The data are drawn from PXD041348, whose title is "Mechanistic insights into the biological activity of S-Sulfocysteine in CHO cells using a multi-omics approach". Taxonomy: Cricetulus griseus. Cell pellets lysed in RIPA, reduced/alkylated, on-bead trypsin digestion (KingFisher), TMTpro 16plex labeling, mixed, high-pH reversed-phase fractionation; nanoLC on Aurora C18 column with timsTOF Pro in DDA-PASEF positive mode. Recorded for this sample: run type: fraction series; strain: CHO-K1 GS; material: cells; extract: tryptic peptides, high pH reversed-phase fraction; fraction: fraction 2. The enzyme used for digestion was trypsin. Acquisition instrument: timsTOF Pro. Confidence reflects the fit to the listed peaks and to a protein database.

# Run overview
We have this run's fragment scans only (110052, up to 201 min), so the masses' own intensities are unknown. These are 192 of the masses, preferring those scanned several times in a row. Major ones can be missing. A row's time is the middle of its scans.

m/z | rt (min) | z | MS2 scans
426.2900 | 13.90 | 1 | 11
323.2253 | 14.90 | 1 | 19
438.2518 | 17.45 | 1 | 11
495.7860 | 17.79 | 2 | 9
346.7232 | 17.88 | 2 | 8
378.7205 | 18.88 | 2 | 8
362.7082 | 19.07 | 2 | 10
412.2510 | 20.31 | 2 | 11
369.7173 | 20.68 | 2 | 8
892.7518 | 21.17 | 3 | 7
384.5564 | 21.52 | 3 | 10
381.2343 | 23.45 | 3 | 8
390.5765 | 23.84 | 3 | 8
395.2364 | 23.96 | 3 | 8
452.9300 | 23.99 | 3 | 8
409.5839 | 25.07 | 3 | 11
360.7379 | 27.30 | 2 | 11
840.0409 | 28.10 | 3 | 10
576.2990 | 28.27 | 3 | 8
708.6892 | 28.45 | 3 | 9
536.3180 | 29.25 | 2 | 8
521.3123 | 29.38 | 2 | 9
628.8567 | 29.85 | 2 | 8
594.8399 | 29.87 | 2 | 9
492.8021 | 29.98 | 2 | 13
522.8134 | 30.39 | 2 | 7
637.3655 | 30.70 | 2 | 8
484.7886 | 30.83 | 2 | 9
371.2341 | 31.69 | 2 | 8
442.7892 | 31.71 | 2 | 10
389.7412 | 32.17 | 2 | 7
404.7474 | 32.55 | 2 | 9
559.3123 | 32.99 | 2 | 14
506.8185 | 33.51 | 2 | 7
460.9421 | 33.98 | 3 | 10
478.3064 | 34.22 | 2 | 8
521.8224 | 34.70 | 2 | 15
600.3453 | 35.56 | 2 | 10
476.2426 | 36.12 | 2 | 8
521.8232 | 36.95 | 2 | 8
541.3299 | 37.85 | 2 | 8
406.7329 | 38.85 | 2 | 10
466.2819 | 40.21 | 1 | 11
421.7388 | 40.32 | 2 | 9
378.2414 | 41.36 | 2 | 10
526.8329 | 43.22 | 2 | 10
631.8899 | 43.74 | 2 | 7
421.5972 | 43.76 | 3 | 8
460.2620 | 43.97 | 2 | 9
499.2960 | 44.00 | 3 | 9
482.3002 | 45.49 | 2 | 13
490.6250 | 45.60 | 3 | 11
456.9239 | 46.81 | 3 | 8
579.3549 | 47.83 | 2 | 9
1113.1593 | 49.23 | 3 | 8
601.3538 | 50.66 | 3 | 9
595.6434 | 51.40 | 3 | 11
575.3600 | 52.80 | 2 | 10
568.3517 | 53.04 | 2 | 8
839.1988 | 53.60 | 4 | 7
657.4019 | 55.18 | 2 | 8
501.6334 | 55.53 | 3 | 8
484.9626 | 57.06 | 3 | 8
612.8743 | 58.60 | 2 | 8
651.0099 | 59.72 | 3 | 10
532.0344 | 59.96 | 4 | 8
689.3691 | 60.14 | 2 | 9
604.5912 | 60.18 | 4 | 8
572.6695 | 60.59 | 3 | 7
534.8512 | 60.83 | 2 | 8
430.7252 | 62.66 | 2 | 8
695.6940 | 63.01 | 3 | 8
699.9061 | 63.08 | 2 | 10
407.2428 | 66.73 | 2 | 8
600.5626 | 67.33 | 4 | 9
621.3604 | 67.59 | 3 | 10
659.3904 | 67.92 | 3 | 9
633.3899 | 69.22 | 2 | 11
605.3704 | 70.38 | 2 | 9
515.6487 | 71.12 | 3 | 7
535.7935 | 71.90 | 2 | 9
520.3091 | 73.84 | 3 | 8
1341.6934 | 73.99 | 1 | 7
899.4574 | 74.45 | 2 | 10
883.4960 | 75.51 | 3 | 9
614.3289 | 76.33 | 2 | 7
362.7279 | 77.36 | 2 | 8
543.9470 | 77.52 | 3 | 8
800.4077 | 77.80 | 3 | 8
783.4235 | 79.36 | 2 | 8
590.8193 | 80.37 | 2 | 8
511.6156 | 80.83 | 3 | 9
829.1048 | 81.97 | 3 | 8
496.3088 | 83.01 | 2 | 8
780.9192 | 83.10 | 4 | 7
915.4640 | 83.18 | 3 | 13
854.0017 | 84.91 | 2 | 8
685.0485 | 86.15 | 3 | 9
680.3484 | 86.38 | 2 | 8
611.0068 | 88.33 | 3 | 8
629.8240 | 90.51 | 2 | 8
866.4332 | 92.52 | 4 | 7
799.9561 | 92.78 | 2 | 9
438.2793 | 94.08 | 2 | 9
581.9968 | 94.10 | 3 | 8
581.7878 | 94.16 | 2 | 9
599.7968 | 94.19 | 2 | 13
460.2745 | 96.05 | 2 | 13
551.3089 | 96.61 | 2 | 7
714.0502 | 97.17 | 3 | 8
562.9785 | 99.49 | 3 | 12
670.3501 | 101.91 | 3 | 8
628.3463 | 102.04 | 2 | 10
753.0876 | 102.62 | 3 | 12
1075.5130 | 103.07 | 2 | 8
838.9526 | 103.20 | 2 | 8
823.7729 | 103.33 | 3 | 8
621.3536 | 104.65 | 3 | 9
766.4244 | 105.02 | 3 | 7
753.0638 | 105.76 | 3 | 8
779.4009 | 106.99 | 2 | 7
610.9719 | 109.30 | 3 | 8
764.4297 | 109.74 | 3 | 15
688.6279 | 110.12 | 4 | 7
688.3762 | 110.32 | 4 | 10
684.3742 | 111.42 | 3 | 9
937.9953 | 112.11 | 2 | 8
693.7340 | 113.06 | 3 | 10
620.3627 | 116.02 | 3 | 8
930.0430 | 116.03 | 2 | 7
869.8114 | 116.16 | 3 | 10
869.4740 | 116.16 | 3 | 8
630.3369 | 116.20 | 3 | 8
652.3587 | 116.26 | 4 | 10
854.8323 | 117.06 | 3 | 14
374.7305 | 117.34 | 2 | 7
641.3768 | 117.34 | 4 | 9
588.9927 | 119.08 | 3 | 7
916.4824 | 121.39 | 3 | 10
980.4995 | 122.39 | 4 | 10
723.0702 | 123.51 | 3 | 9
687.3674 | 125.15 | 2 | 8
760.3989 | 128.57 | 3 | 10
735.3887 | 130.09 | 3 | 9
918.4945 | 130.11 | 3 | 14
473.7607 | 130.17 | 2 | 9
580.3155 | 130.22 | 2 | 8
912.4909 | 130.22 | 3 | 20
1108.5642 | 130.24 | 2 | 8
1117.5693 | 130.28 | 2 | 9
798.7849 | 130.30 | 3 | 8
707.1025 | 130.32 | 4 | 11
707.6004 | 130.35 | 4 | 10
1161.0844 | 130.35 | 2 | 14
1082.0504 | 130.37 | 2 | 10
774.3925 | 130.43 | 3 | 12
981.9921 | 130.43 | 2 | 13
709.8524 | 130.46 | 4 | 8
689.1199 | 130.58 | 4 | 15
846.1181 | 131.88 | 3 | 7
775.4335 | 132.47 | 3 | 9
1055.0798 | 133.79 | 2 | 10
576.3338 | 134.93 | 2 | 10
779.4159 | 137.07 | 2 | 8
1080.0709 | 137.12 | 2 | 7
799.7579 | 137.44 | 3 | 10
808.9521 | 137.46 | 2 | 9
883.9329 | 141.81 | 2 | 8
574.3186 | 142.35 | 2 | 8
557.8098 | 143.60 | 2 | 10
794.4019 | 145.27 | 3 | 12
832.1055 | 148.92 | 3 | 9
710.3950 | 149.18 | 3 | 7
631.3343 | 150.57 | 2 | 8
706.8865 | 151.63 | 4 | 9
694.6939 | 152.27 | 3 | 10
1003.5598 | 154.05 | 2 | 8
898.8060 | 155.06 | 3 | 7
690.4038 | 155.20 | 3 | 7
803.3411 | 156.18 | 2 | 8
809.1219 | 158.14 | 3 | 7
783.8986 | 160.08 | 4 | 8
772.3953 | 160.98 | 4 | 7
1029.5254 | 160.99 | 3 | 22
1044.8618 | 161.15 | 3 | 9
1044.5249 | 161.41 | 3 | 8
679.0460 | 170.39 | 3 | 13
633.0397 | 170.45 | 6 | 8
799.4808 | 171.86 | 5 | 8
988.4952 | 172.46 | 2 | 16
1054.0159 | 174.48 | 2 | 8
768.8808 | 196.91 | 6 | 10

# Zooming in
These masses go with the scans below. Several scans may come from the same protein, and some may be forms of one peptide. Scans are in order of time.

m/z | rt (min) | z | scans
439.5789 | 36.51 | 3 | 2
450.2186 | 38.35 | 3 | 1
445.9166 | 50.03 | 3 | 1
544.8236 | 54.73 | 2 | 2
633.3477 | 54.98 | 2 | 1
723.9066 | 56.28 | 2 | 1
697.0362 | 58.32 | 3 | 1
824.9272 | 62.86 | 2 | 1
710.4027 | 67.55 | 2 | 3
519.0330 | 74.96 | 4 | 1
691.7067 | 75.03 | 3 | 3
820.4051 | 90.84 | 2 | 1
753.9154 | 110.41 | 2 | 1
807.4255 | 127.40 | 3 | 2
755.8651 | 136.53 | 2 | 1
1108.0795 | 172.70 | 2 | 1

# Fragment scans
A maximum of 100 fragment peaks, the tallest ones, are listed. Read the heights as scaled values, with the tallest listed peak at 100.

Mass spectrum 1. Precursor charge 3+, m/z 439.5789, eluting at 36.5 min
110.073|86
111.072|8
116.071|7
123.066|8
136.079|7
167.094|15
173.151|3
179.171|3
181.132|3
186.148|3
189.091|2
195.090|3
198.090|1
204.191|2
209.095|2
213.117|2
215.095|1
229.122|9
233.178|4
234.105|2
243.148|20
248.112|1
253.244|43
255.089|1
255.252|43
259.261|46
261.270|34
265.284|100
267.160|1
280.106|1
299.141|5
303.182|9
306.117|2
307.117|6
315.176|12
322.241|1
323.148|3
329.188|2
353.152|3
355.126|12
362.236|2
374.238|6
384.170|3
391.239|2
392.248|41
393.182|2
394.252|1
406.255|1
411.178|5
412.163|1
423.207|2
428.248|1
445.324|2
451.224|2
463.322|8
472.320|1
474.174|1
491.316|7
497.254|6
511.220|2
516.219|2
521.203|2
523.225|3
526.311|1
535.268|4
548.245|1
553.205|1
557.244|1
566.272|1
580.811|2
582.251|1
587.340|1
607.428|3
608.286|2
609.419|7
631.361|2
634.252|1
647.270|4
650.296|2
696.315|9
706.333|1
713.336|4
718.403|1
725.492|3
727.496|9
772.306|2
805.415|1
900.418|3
Rank 1: [TMTpro]-SVLSEGHQR (confidence 90%)
Peaks accounted for:
110.073 imm. H
392.248 b1
696.315 y6-NH3
303.182 y2
463.322 a2
491.316 b2
497.254 y4
713.336 y6
323.148 GHQ internal
608.286 y5-H2O
423.207 y3-NH3

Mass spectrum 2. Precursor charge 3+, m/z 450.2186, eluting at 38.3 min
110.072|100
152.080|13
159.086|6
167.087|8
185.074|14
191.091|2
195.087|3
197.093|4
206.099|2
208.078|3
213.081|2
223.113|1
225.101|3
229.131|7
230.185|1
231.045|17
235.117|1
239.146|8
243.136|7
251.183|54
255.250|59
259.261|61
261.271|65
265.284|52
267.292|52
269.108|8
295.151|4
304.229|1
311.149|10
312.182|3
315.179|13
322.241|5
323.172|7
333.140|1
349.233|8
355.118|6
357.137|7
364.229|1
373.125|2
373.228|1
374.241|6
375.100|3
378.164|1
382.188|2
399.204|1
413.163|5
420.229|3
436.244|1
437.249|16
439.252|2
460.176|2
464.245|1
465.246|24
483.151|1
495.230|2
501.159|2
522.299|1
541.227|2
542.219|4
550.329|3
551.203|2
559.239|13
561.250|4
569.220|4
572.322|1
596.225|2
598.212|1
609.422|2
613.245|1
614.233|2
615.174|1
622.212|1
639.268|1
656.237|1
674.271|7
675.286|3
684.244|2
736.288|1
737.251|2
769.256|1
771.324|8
Rank 1: [TMTpro]-C[Carbamidomethyl]LPDC[Carbamidomethyl]SHR (confidence 99%)
Peaks accounted for:
110.072 imm. H
465.246 b1
437.249 a1
559.239 y4
771.324 y6
674.271 y5
542.219 y4-NH3
295.151 y2-NH3
550.329 a2
312.182 y2
382.188 y3-NH3
541.227 y4-H2O
399.204 y3

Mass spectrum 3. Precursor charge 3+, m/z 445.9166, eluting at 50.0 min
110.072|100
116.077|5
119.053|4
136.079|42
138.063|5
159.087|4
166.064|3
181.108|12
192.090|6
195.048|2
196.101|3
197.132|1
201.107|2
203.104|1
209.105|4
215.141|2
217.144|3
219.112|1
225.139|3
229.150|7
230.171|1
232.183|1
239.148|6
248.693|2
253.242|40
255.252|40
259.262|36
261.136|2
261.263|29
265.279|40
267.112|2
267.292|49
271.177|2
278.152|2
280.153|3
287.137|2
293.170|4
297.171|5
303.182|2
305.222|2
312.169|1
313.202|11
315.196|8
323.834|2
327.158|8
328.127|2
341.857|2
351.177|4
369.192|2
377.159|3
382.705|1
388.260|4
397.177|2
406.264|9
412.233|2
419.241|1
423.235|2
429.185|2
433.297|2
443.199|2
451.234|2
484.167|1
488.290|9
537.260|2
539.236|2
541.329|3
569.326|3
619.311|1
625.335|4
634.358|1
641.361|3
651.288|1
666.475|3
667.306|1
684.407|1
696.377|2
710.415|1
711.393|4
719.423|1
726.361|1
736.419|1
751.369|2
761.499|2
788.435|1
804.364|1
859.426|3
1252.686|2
Rank 1: not identified

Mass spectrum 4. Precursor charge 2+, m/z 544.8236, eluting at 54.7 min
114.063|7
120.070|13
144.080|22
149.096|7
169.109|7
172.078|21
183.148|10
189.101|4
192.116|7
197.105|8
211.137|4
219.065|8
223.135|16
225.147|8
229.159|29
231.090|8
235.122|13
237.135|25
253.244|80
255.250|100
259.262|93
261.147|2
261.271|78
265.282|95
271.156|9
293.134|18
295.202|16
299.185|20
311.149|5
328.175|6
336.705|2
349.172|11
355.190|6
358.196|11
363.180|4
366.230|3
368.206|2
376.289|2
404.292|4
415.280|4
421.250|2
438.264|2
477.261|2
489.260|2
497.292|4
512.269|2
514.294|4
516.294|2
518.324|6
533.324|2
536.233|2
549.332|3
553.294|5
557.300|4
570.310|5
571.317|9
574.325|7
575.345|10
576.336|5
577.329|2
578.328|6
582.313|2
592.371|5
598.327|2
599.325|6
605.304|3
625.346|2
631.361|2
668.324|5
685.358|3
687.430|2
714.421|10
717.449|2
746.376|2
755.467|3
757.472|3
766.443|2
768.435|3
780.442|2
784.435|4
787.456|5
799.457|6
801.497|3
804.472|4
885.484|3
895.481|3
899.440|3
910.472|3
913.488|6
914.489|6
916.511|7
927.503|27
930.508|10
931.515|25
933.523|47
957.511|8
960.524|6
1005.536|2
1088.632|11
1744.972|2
Rank 1: [TMTpro]-VNGRPLE (confidence 70%)
Peaks accounted for:
1088.632 precursor
358.196 y3
575.345 b3
714.421 b4-NH3
571.317 y5
518.324 b2
668.324 y6-NH3
514.294 y4
685.358 y6
366.230 b4^2+
376.289 a1
261.147 y2

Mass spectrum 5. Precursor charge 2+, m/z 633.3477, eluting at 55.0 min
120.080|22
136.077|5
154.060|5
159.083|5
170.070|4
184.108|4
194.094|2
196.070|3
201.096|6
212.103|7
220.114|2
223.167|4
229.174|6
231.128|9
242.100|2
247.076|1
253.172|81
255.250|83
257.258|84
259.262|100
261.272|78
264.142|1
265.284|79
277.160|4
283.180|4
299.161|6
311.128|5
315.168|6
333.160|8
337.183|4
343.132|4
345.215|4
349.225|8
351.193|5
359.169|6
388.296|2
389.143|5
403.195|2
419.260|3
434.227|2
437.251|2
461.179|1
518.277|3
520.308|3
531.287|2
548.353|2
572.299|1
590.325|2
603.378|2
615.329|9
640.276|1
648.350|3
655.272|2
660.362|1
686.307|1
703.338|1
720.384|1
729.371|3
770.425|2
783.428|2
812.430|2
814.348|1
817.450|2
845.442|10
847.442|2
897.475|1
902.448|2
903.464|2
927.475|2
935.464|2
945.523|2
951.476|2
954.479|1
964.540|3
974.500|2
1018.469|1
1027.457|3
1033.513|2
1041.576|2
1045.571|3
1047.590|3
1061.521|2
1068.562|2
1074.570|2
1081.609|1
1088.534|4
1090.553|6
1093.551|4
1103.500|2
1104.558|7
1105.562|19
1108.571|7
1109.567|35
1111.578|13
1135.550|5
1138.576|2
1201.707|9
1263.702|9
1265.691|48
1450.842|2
Rank 1: unidentified

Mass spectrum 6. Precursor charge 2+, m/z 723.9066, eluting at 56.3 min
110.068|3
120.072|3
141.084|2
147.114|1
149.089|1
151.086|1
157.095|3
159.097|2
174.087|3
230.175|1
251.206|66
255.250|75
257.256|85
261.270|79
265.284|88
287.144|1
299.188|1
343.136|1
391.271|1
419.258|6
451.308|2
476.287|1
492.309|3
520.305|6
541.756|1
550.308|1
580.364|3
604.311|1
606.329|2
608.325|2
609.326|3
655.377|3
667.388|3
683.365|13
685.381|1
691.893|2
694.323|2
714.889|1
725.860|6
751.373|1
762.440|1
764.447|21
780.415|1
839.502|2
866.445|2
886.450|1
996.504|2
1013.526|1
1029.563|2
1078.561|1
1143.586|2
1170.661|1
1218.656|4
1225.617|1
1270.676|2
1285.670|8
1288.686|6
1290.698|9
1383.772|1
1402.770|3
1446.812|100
Rank 1: [TMTpro]-NTYPSEK[TMTpro] (confidence 90%)
Peaks accounted for:
1446.812 precursor
764.447 y4
683.365 b3
520.305 b2
419.258 b1
492.309 a2
655.377 a3
667.388 y3
580.364 y2
996.504 b6
714.889 precursor-H2O^2+
780.415 b4

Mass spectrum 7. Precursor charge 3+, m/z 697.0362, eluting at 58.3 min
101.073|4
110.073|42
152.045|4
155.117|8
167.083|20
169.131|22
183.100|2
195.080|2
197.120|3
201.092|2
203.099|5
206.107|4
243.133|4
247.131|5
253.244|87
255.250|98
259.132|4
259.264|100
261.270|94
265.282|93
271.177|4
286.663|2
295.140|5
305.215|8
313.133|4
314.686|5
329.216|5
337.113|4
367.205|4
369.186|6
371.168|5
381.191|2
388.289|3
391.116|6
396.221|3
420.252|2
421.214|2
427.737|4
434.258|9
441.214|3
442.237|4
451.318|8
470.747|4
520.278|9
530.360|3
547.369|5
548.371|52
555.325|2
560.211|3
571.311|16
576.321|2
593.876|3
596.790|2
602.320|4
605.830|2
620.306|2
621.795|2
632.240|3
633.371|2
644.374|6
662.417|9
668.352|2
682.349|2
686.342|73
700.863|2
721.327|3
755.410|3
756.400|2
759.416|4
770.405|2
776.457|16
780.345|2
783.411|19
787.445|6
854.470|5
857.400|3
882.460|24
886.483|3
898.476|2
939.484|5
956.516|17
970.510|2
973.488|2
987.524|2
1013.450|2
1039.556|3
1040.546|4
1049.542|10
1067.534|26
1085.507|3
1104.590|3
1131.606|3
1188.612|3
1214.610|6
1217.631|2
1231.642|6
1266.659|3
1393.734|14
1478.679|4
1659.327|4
Rank 1: [TMTpro]-EHDPVGQM[Oxidation]VNNPK[TMTpro] (confidence 99%)
Peaks accounted for:
686.342 b3
548.371 y2
110.073 imm. H
1067.534 b7
882.460 b5
571.311 b2
776.457 y4
1049.542 b7-H2O
662.417 y3
434.258 b1
305.215 tag ion
451.318 y1
854.470 a5
939.484 b6
530.360 y2-H2O

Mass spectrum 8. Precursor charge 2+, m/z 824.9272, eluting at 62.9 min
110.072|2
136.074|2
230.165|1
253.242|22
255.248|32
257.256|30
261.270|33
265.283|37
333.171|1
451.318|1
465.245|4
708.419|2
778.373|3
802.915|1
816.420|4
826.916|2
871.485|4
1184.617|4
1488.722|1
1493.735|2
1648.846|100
Rank 1: [TMTpro]-C[Carbamidomethyl]PTDYQEK[TMTpro] (confidence 90%)
Peaks accounted for:
1648.846 precursor
1184.617 y7
871.485 y4
816.420 precursor-NH3^2+
465.245 b1
778.373 b4
136.074 imm. Y
708.419 y3
451.318 y1

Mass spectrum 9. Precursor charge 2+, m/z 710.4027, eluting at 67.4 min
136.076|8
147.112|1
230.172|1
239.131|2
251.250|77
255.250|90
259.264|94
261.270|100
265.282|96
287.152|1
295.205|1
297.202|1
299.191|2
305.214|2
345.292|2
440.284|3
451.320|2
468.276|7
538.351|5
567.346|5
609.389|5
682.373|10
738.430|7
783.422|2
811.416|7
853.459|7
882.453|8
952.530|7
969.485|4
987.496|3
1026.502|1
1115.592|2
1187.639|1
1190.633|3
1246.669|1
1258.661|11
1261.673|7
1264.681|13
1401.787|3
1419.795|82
Rank 1: [TMTpro]-YVDEASK[TMTpro] (confidence 90%)
Peaks accounted for:
1419.795 precursor
682.373 b3
136.076 imm. Y
882.453 b5
468.276 b1
811.416 b4
738.430 y4
853.459 y5
952.530 y6
538.351 y2
609.389 y3
567.346 b2
969.485 b6
440.284 a1
451.320 y1
783.422 a4
305.214 tag ion

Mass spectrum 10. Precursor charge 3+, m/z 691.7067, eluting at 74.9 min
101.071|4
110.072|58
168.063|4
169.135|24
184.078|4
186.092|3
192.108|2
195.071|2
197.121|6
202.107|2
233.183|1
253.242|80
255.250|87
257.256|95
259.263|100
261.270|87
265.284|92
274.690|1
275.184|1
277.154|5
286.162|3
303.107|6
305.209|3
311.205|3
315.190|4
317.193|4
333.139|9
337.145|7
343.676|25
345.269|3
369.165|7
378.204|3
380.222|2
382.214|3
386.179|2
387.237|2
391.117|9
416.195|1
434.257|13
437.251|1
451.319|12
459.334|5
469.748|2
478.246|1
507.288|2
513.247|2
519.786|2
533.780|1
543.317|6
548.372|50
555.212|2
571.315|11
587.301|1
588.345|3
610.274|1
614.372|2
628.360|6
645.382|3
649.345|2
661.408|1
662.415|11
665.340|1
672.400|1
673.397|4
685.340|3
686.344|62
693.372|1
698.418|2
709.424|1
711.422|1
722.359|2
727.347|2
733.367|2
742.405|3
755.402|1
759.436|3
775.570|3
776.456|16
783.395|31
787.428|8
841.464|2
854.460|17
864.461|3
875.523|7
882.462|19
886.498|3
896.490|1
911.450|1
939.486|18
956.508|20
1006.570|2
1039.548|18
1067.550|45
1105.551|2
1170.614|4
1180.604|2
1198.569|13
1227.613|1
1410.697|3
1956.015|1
Compared with scan 7, the neutral mass is about 15.99 Da lighter. Recurring here: that scan's b3, b5, b6, b7, y1, y2, y3 and y4.
Rank 1: [TMTpro]-EHDPVGQMVNNPK[TMTpro] (confidence 99%)
Peaks accounted for:
686.344 b3
110.072 imm. H
548.372 y2
1067.550 b7
783.395 b4
343.676 b3^2+
882.462 b5
939.486 b6
1039.548 a7
776.456 y4
434.257 b1
451.319 y1
662.415 y3
571.315 b2
875.523 y5
543.317 a2
277.154 b2-H2O^2+
101.071 imm. Q
645.382 y3-NH3
286.162 b2^2+
759.436 y4-NH3
864.461 b5-H2O
1006.570 y6
513.247 PVGQM internal
380.222 y4-NH3^2+
274.690 y2^2+
416.195 VGQM internal
755.402 a4

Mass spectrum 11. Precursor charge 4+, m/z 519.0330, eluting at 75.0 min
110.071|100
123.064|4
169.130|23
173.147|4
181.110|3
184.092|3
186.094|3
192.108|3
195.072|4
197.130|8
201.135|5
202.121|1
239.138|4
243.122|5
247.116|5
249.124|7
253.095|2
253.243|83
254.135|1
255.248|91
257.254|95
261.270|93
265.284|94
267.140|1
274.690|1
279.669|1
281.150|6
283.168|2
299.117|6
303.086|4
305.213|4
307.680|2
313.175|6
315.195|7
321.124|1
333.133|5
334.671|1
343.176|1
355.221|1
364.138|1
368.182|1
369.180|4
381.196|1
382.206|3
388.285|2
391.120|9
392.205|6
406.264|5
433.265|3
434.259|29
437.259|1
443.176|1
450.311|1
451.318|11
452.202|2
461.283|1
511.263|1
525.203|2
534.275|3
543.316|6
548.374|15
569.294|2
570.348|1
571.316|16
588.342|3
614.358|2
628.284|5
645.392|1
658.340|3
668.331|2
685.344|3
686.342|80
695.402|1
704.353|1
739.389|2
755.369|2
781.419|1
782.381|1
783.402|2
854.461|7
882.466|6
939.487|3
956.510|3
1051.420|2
Same neutral mass as scan 10, in a different charge state and at about the same time. The peaks in common include scan 10's b2, b3, b4, b5, b6, y1, y2 and y2^2+.
Rank 1: [TMTpro]-EHDPVGQMVNNPK[TMTpro] (confidence 99%)
Peaks accounted for:
110.071 imm. H
686.342 b3
434.259 b1
571.316 b2
548.374 y2
451.318 y1
392.205 b4^2+
543.316 a2
882.466 b5
406.264 a1
369.180 DPVG internal
305.213 tag ion
534.275 b7^2+
382.206 PVGQ internal
939.487 b6
658.340 a3
783.402 b4
668.331 b3-H2O
334.671 b3-H2O^2+
274.690 y2^2+
645.392 y3-NH3

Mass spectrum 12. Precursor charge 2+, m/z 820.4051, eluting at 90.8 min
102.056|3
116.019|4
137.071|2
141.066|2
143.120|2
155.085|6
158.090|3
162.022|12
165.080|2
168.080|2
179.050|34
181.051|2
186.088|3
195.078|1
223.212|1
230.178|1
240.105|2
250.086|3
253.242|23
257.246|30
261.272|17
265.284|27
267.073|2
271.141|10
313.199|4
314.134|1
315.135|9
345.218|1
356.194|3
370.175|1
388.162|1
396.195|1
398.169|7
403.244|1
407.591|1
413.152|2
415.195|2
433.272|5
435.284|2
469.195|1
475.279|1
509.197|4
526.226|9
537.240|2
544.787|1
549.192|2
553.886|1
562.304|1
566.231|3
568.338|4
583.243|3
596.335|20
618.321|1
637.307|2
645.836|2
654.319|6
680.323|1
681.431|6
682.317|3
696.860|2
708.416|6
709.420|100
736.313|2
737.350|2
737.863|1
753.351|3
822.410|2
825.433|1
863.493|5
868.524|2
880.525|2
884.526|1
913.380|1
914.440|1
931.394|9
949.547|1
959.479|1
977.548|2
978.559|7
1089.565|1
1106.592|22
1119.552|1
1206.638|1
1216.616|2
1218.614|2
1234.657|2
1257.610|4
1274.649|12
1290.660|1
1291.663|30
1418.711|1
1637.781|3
Rank 1: [TMTpro]-QYLPGNEQGVAC[Carbamidomethyl] (confidence 99%)
Peaks accounted for:
709.420 b3
179.050 y1
1291.663 b9
1106.592 b7
596.335 b2
1274.649 b9-NH3
931.394 y9
526.226 PGNEQ internal
398.169 PGNE internal
681.431 a3
433.272 b1
863.493 b5
568.338 a2
186.088 QG internal
250.086 y2
356.194 QGVA internal
102.056 imm. E
977.548 b6
1216.616 b8-H2O
1234.657 b8
949.547 a6
913.380 y9-H2O
1206.638 a8
1089.565 b7-NH3

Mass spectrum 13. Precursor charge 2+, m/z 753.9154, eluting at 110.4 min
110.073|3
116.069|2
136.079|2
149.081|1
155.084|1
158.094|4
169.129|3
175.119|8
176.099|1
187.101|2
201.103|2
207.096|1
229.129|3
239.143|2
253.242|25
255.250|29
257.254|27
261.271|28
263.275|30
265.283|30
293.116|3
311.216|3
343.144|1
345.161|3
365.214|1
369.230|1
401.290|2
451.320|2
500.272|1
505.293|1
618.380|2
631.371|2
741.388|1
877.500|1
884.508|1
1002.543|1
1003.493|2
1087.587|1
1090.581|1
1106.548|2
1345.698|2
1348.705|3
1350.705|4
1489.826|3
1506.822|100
Rank 1: [TMTpro]-AELMQGGDLLR (confidence 90%)
Peaks accounted for:
1506.822 precursor
175.119 y1
158.094 y1-NH3
401.290 y3
618.380 b3
1106.548 b8
505.293 b2
1002.543 y9
741.388 y7-NH3

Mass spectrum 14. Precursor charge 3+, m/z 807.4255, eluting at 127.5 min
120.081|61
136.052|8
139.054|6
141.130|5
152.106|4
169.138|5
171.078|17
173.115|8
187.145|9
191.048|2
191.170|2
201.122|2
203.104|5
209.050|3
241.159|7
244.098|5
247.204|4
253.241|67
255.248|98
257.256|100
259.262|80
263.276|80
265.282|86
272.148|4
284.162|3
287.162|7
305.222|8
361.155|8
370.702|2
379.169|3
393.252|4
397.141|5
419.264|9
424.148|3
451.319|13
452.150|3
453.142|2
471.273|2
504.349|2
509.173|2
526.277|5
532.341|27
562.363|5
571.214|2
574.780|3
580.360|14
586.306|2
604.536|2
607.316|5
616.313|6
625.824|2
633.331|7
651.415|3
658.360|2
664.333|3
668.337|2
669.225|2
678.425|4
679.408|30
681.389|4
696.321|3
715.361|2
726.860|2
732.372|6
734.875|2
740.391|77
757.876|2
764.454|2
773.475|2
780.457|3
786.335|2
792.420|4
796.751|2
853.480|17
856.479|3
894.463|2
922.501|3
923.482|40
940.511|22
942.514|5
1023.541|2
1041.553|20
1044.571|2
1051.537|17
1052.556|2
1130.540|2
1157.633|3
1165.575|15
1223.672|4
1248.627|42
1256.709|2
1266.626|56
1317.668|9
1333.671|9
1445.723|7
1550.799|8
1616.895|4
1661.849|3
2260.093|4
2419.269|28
Rank 1: [TMTpro]-NLFEDQNTLTSIC[Carbamidomethyl]EK[TMTpro] (confidence 99%)
Peaks accounted for:
740.391 y3
120.081 imm. F
1266.626 b8
1248.627 b8-H2O
923.482 b5
679.408 b3
532.341 b2
940.511 y5
1041.553 y6
853.480 y4
1051.537 b6
1165.575 b7
580.360 y2
451.319 y1
419.264 b1
361.155 SIC[Carbamidomethyl] internal
922.501 y5-H2O
651.415 a3
1023.541 y6-H2O
370.702 y3^2+
504.349 a2

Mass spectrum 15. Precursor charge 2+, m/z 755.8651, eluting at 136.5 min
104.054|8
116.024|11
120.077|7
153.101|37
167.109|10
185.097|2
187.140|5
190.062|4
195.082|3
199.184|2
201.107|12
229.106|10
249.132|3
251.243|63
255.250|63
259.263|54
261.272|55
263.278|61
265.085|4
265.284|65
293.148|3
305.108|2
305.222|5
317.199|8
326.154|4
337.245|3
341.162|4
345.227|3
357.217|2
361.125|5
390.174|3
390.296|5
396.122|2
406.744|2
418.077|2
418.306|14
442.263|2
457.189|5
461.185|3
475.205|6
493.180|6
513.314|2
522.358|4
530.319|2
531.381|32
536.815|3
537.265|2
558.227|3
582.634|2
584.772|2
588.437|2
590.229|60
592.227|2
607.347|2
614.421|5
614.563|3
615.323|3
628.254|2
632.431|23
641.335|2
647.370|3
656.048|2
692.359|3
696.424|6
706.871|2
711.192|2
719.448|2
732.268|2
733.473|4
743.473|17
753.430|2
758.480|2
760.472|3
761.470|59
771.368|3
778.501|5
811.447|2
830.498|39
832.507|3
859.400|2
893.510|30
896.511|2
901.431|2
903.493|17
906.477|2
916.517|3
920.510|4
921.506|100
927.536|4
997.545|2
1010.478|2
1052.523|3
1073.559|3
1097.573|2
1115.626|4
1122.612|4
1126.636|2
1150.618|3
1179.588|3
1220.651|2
Rank 1: [TMTpro]-LLTEC[Carbamidomethyl]PPMMD (confidence 99%)
Peaks accounted for:
921.506 b5
590.229 y5
761.470 b4
531.381 b2
893.510 a5
632.431 b3
743.473 b4-H2O
903.493 b5-H2O
418.306 b1
104.054 imm. M
493.180 y4
614.421 b3-H2O
390.296 a1
733.473 a4
1115.626 b7
265.085 y2
326.154 PPM internal
396.122 y3

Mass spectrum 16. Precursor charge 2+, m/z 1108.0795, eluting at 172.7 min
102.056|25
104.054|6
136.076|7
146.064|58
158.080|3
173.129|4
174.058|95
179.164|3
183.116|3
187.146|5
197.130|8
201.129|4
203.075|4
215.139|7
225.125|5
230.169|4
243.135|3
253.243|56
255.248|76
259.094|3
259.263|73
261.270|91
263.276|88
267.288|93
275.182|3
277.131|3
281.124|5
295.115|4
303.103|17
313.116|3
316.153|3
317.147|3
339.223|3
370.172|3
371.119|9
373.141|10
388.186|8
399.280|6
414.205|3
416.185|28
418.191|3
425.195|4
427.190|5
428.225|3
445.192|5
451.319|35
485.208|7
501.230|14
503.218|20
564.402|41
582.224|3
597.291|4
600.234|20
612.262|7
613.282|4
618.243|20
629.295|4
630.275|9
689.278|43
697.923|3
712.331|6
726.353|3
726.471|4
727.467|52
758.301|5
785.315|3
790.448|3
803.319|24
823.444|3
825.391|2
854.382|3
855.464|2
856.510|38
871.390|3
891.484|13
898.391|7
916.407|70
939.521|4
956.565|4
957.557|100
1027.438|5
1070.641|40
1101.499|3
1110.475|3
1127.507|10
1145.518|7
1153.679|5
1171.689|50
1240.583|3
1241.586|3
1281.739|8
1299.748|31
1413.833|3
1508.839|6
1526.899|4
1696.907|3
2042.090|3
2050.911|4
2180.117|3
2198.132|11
Rank 1: [Acetyl]-MELSDANLQTLTEYLK[TMTpro] (confidence 99%)
Peaks accounted for:
957.557 y5
174.058 b1
916.407 b8
146.064 a1
727.467 y3
1171.689 y7
689.278 b6
564.402 y2
1070.641 y6
856.510 y4
451.319 y1
1299.748 y8
416.185 b3
102.056 imm. E
803.319 b7
600.234 b5-H2O
618.243 b5
503.218 b4
303.103 b2
891.484 y13-H2O^2+
1127.507 b10-H2O
388.186 a3
197.130 TL-H2O internal
1281.739 y8-H2O
136.076 imm. Y
215.139 TL internal
485.208 b4-H2O
1145.518 b10
898.391 b8-H2O
104.054 imm. M
187.146 TL-CO internal
445.192 ELSD internal
1027.438 b9-NH3
225.125 EL-H2O internal
1153.679 y7-H2O
2042.090 y15
1241.586 b11-H2O iso1
243.135 EL internal
785.315 b7-H2O
1240.583 b11-H2O
790.448 y11-H2O^2+

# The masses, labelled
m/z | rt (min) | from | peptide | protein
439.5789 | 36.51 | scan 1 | [TMTpro]-SVLSEGHQR | Ciao1
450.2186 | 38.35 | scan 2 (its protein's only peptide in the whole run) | [TMTpro]-C[Carbamidomethyl]LPDC[Carbamidomethyl]SHR | Protein-serine O-palmitoleoyltransferase porcupine (A0A061HVZ0) (rests on one peptide)
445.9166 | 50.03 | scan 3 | no label | -
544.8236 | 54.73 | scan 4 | [TMTpro]-VNGRPLE (uncertain) | Small ribosomal subunit protein uS9 (G3I5Y2), if the peptide is right
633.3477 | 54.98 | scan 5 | no label | -
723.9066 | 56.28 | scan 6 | [TMTpro]-NTYPSEK[TMTpro] | Lmbrd2
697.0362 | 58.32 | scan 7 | [TMTpro]-EHDPVGQM[Oxidation]VNNPK[TMTpro] | Cse1l
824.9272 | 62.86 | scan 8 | [TMTpro]-C[Carbamidomethyl]PTDYQEK[TMTpro] | Lmbrd2
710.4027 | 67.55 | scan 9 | [TMTpro]-YVDEASK[TMTpro] | Small ribosomal subunit protein uS9 (G3I5Y2)
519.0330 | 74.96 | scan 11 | [TMTpro]-EHDPVGQMVNNPK[TMTpro] | Cse1l
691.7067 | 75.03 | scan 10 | [TMTpro]-EHDPVGQMVNNPK[TMTpro] | Cse1l
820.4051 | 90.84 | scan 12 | [TMTpro]-QYLPGNEQGVAC[Carbamidomethyl] | Ciao1
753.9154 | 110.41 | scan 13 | [TMTpro]-AELMQGGDLLR | Bnip1
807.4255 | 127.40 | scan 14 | [TMTpro]-NLFEDQNTLTSIC[Carbamidomethyl]EK[TMTpro] | Cse1l
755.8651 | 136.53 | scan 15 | [TMTpro]-LLTEC[Carbamidomethyl]PPMMD | Cse1l
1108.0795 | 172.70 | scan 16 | [Acetyl]-MELSDANLQTLTEYLK[TMTpro] | Cse1l

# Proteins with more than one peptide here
- Scans 1 and 12: 2 peptides of Probable cytosolic iron-sulfur protein assembly protein CIAO1 (Ciao1, A0A3L7HFF9). These scans cover residues 54-62 and 223-234 of its 339 residues.
- Scans 6 and 8: 2 peptides of G-protein coupled receptor-associated protein LMBRD2 isoform X1 (Lmbrd2, A0A8C2QP90). These scans cover residues 275-282 and 298-304 of its 694 residues.
- Scans 7, 10, 11, 14, 15 and 16: 4 peptides of Exportin-2 (Cse1l, G3HES3). These scans cover residues 1-16, 332-346, 849-858 and 913-925 of its 971 residues.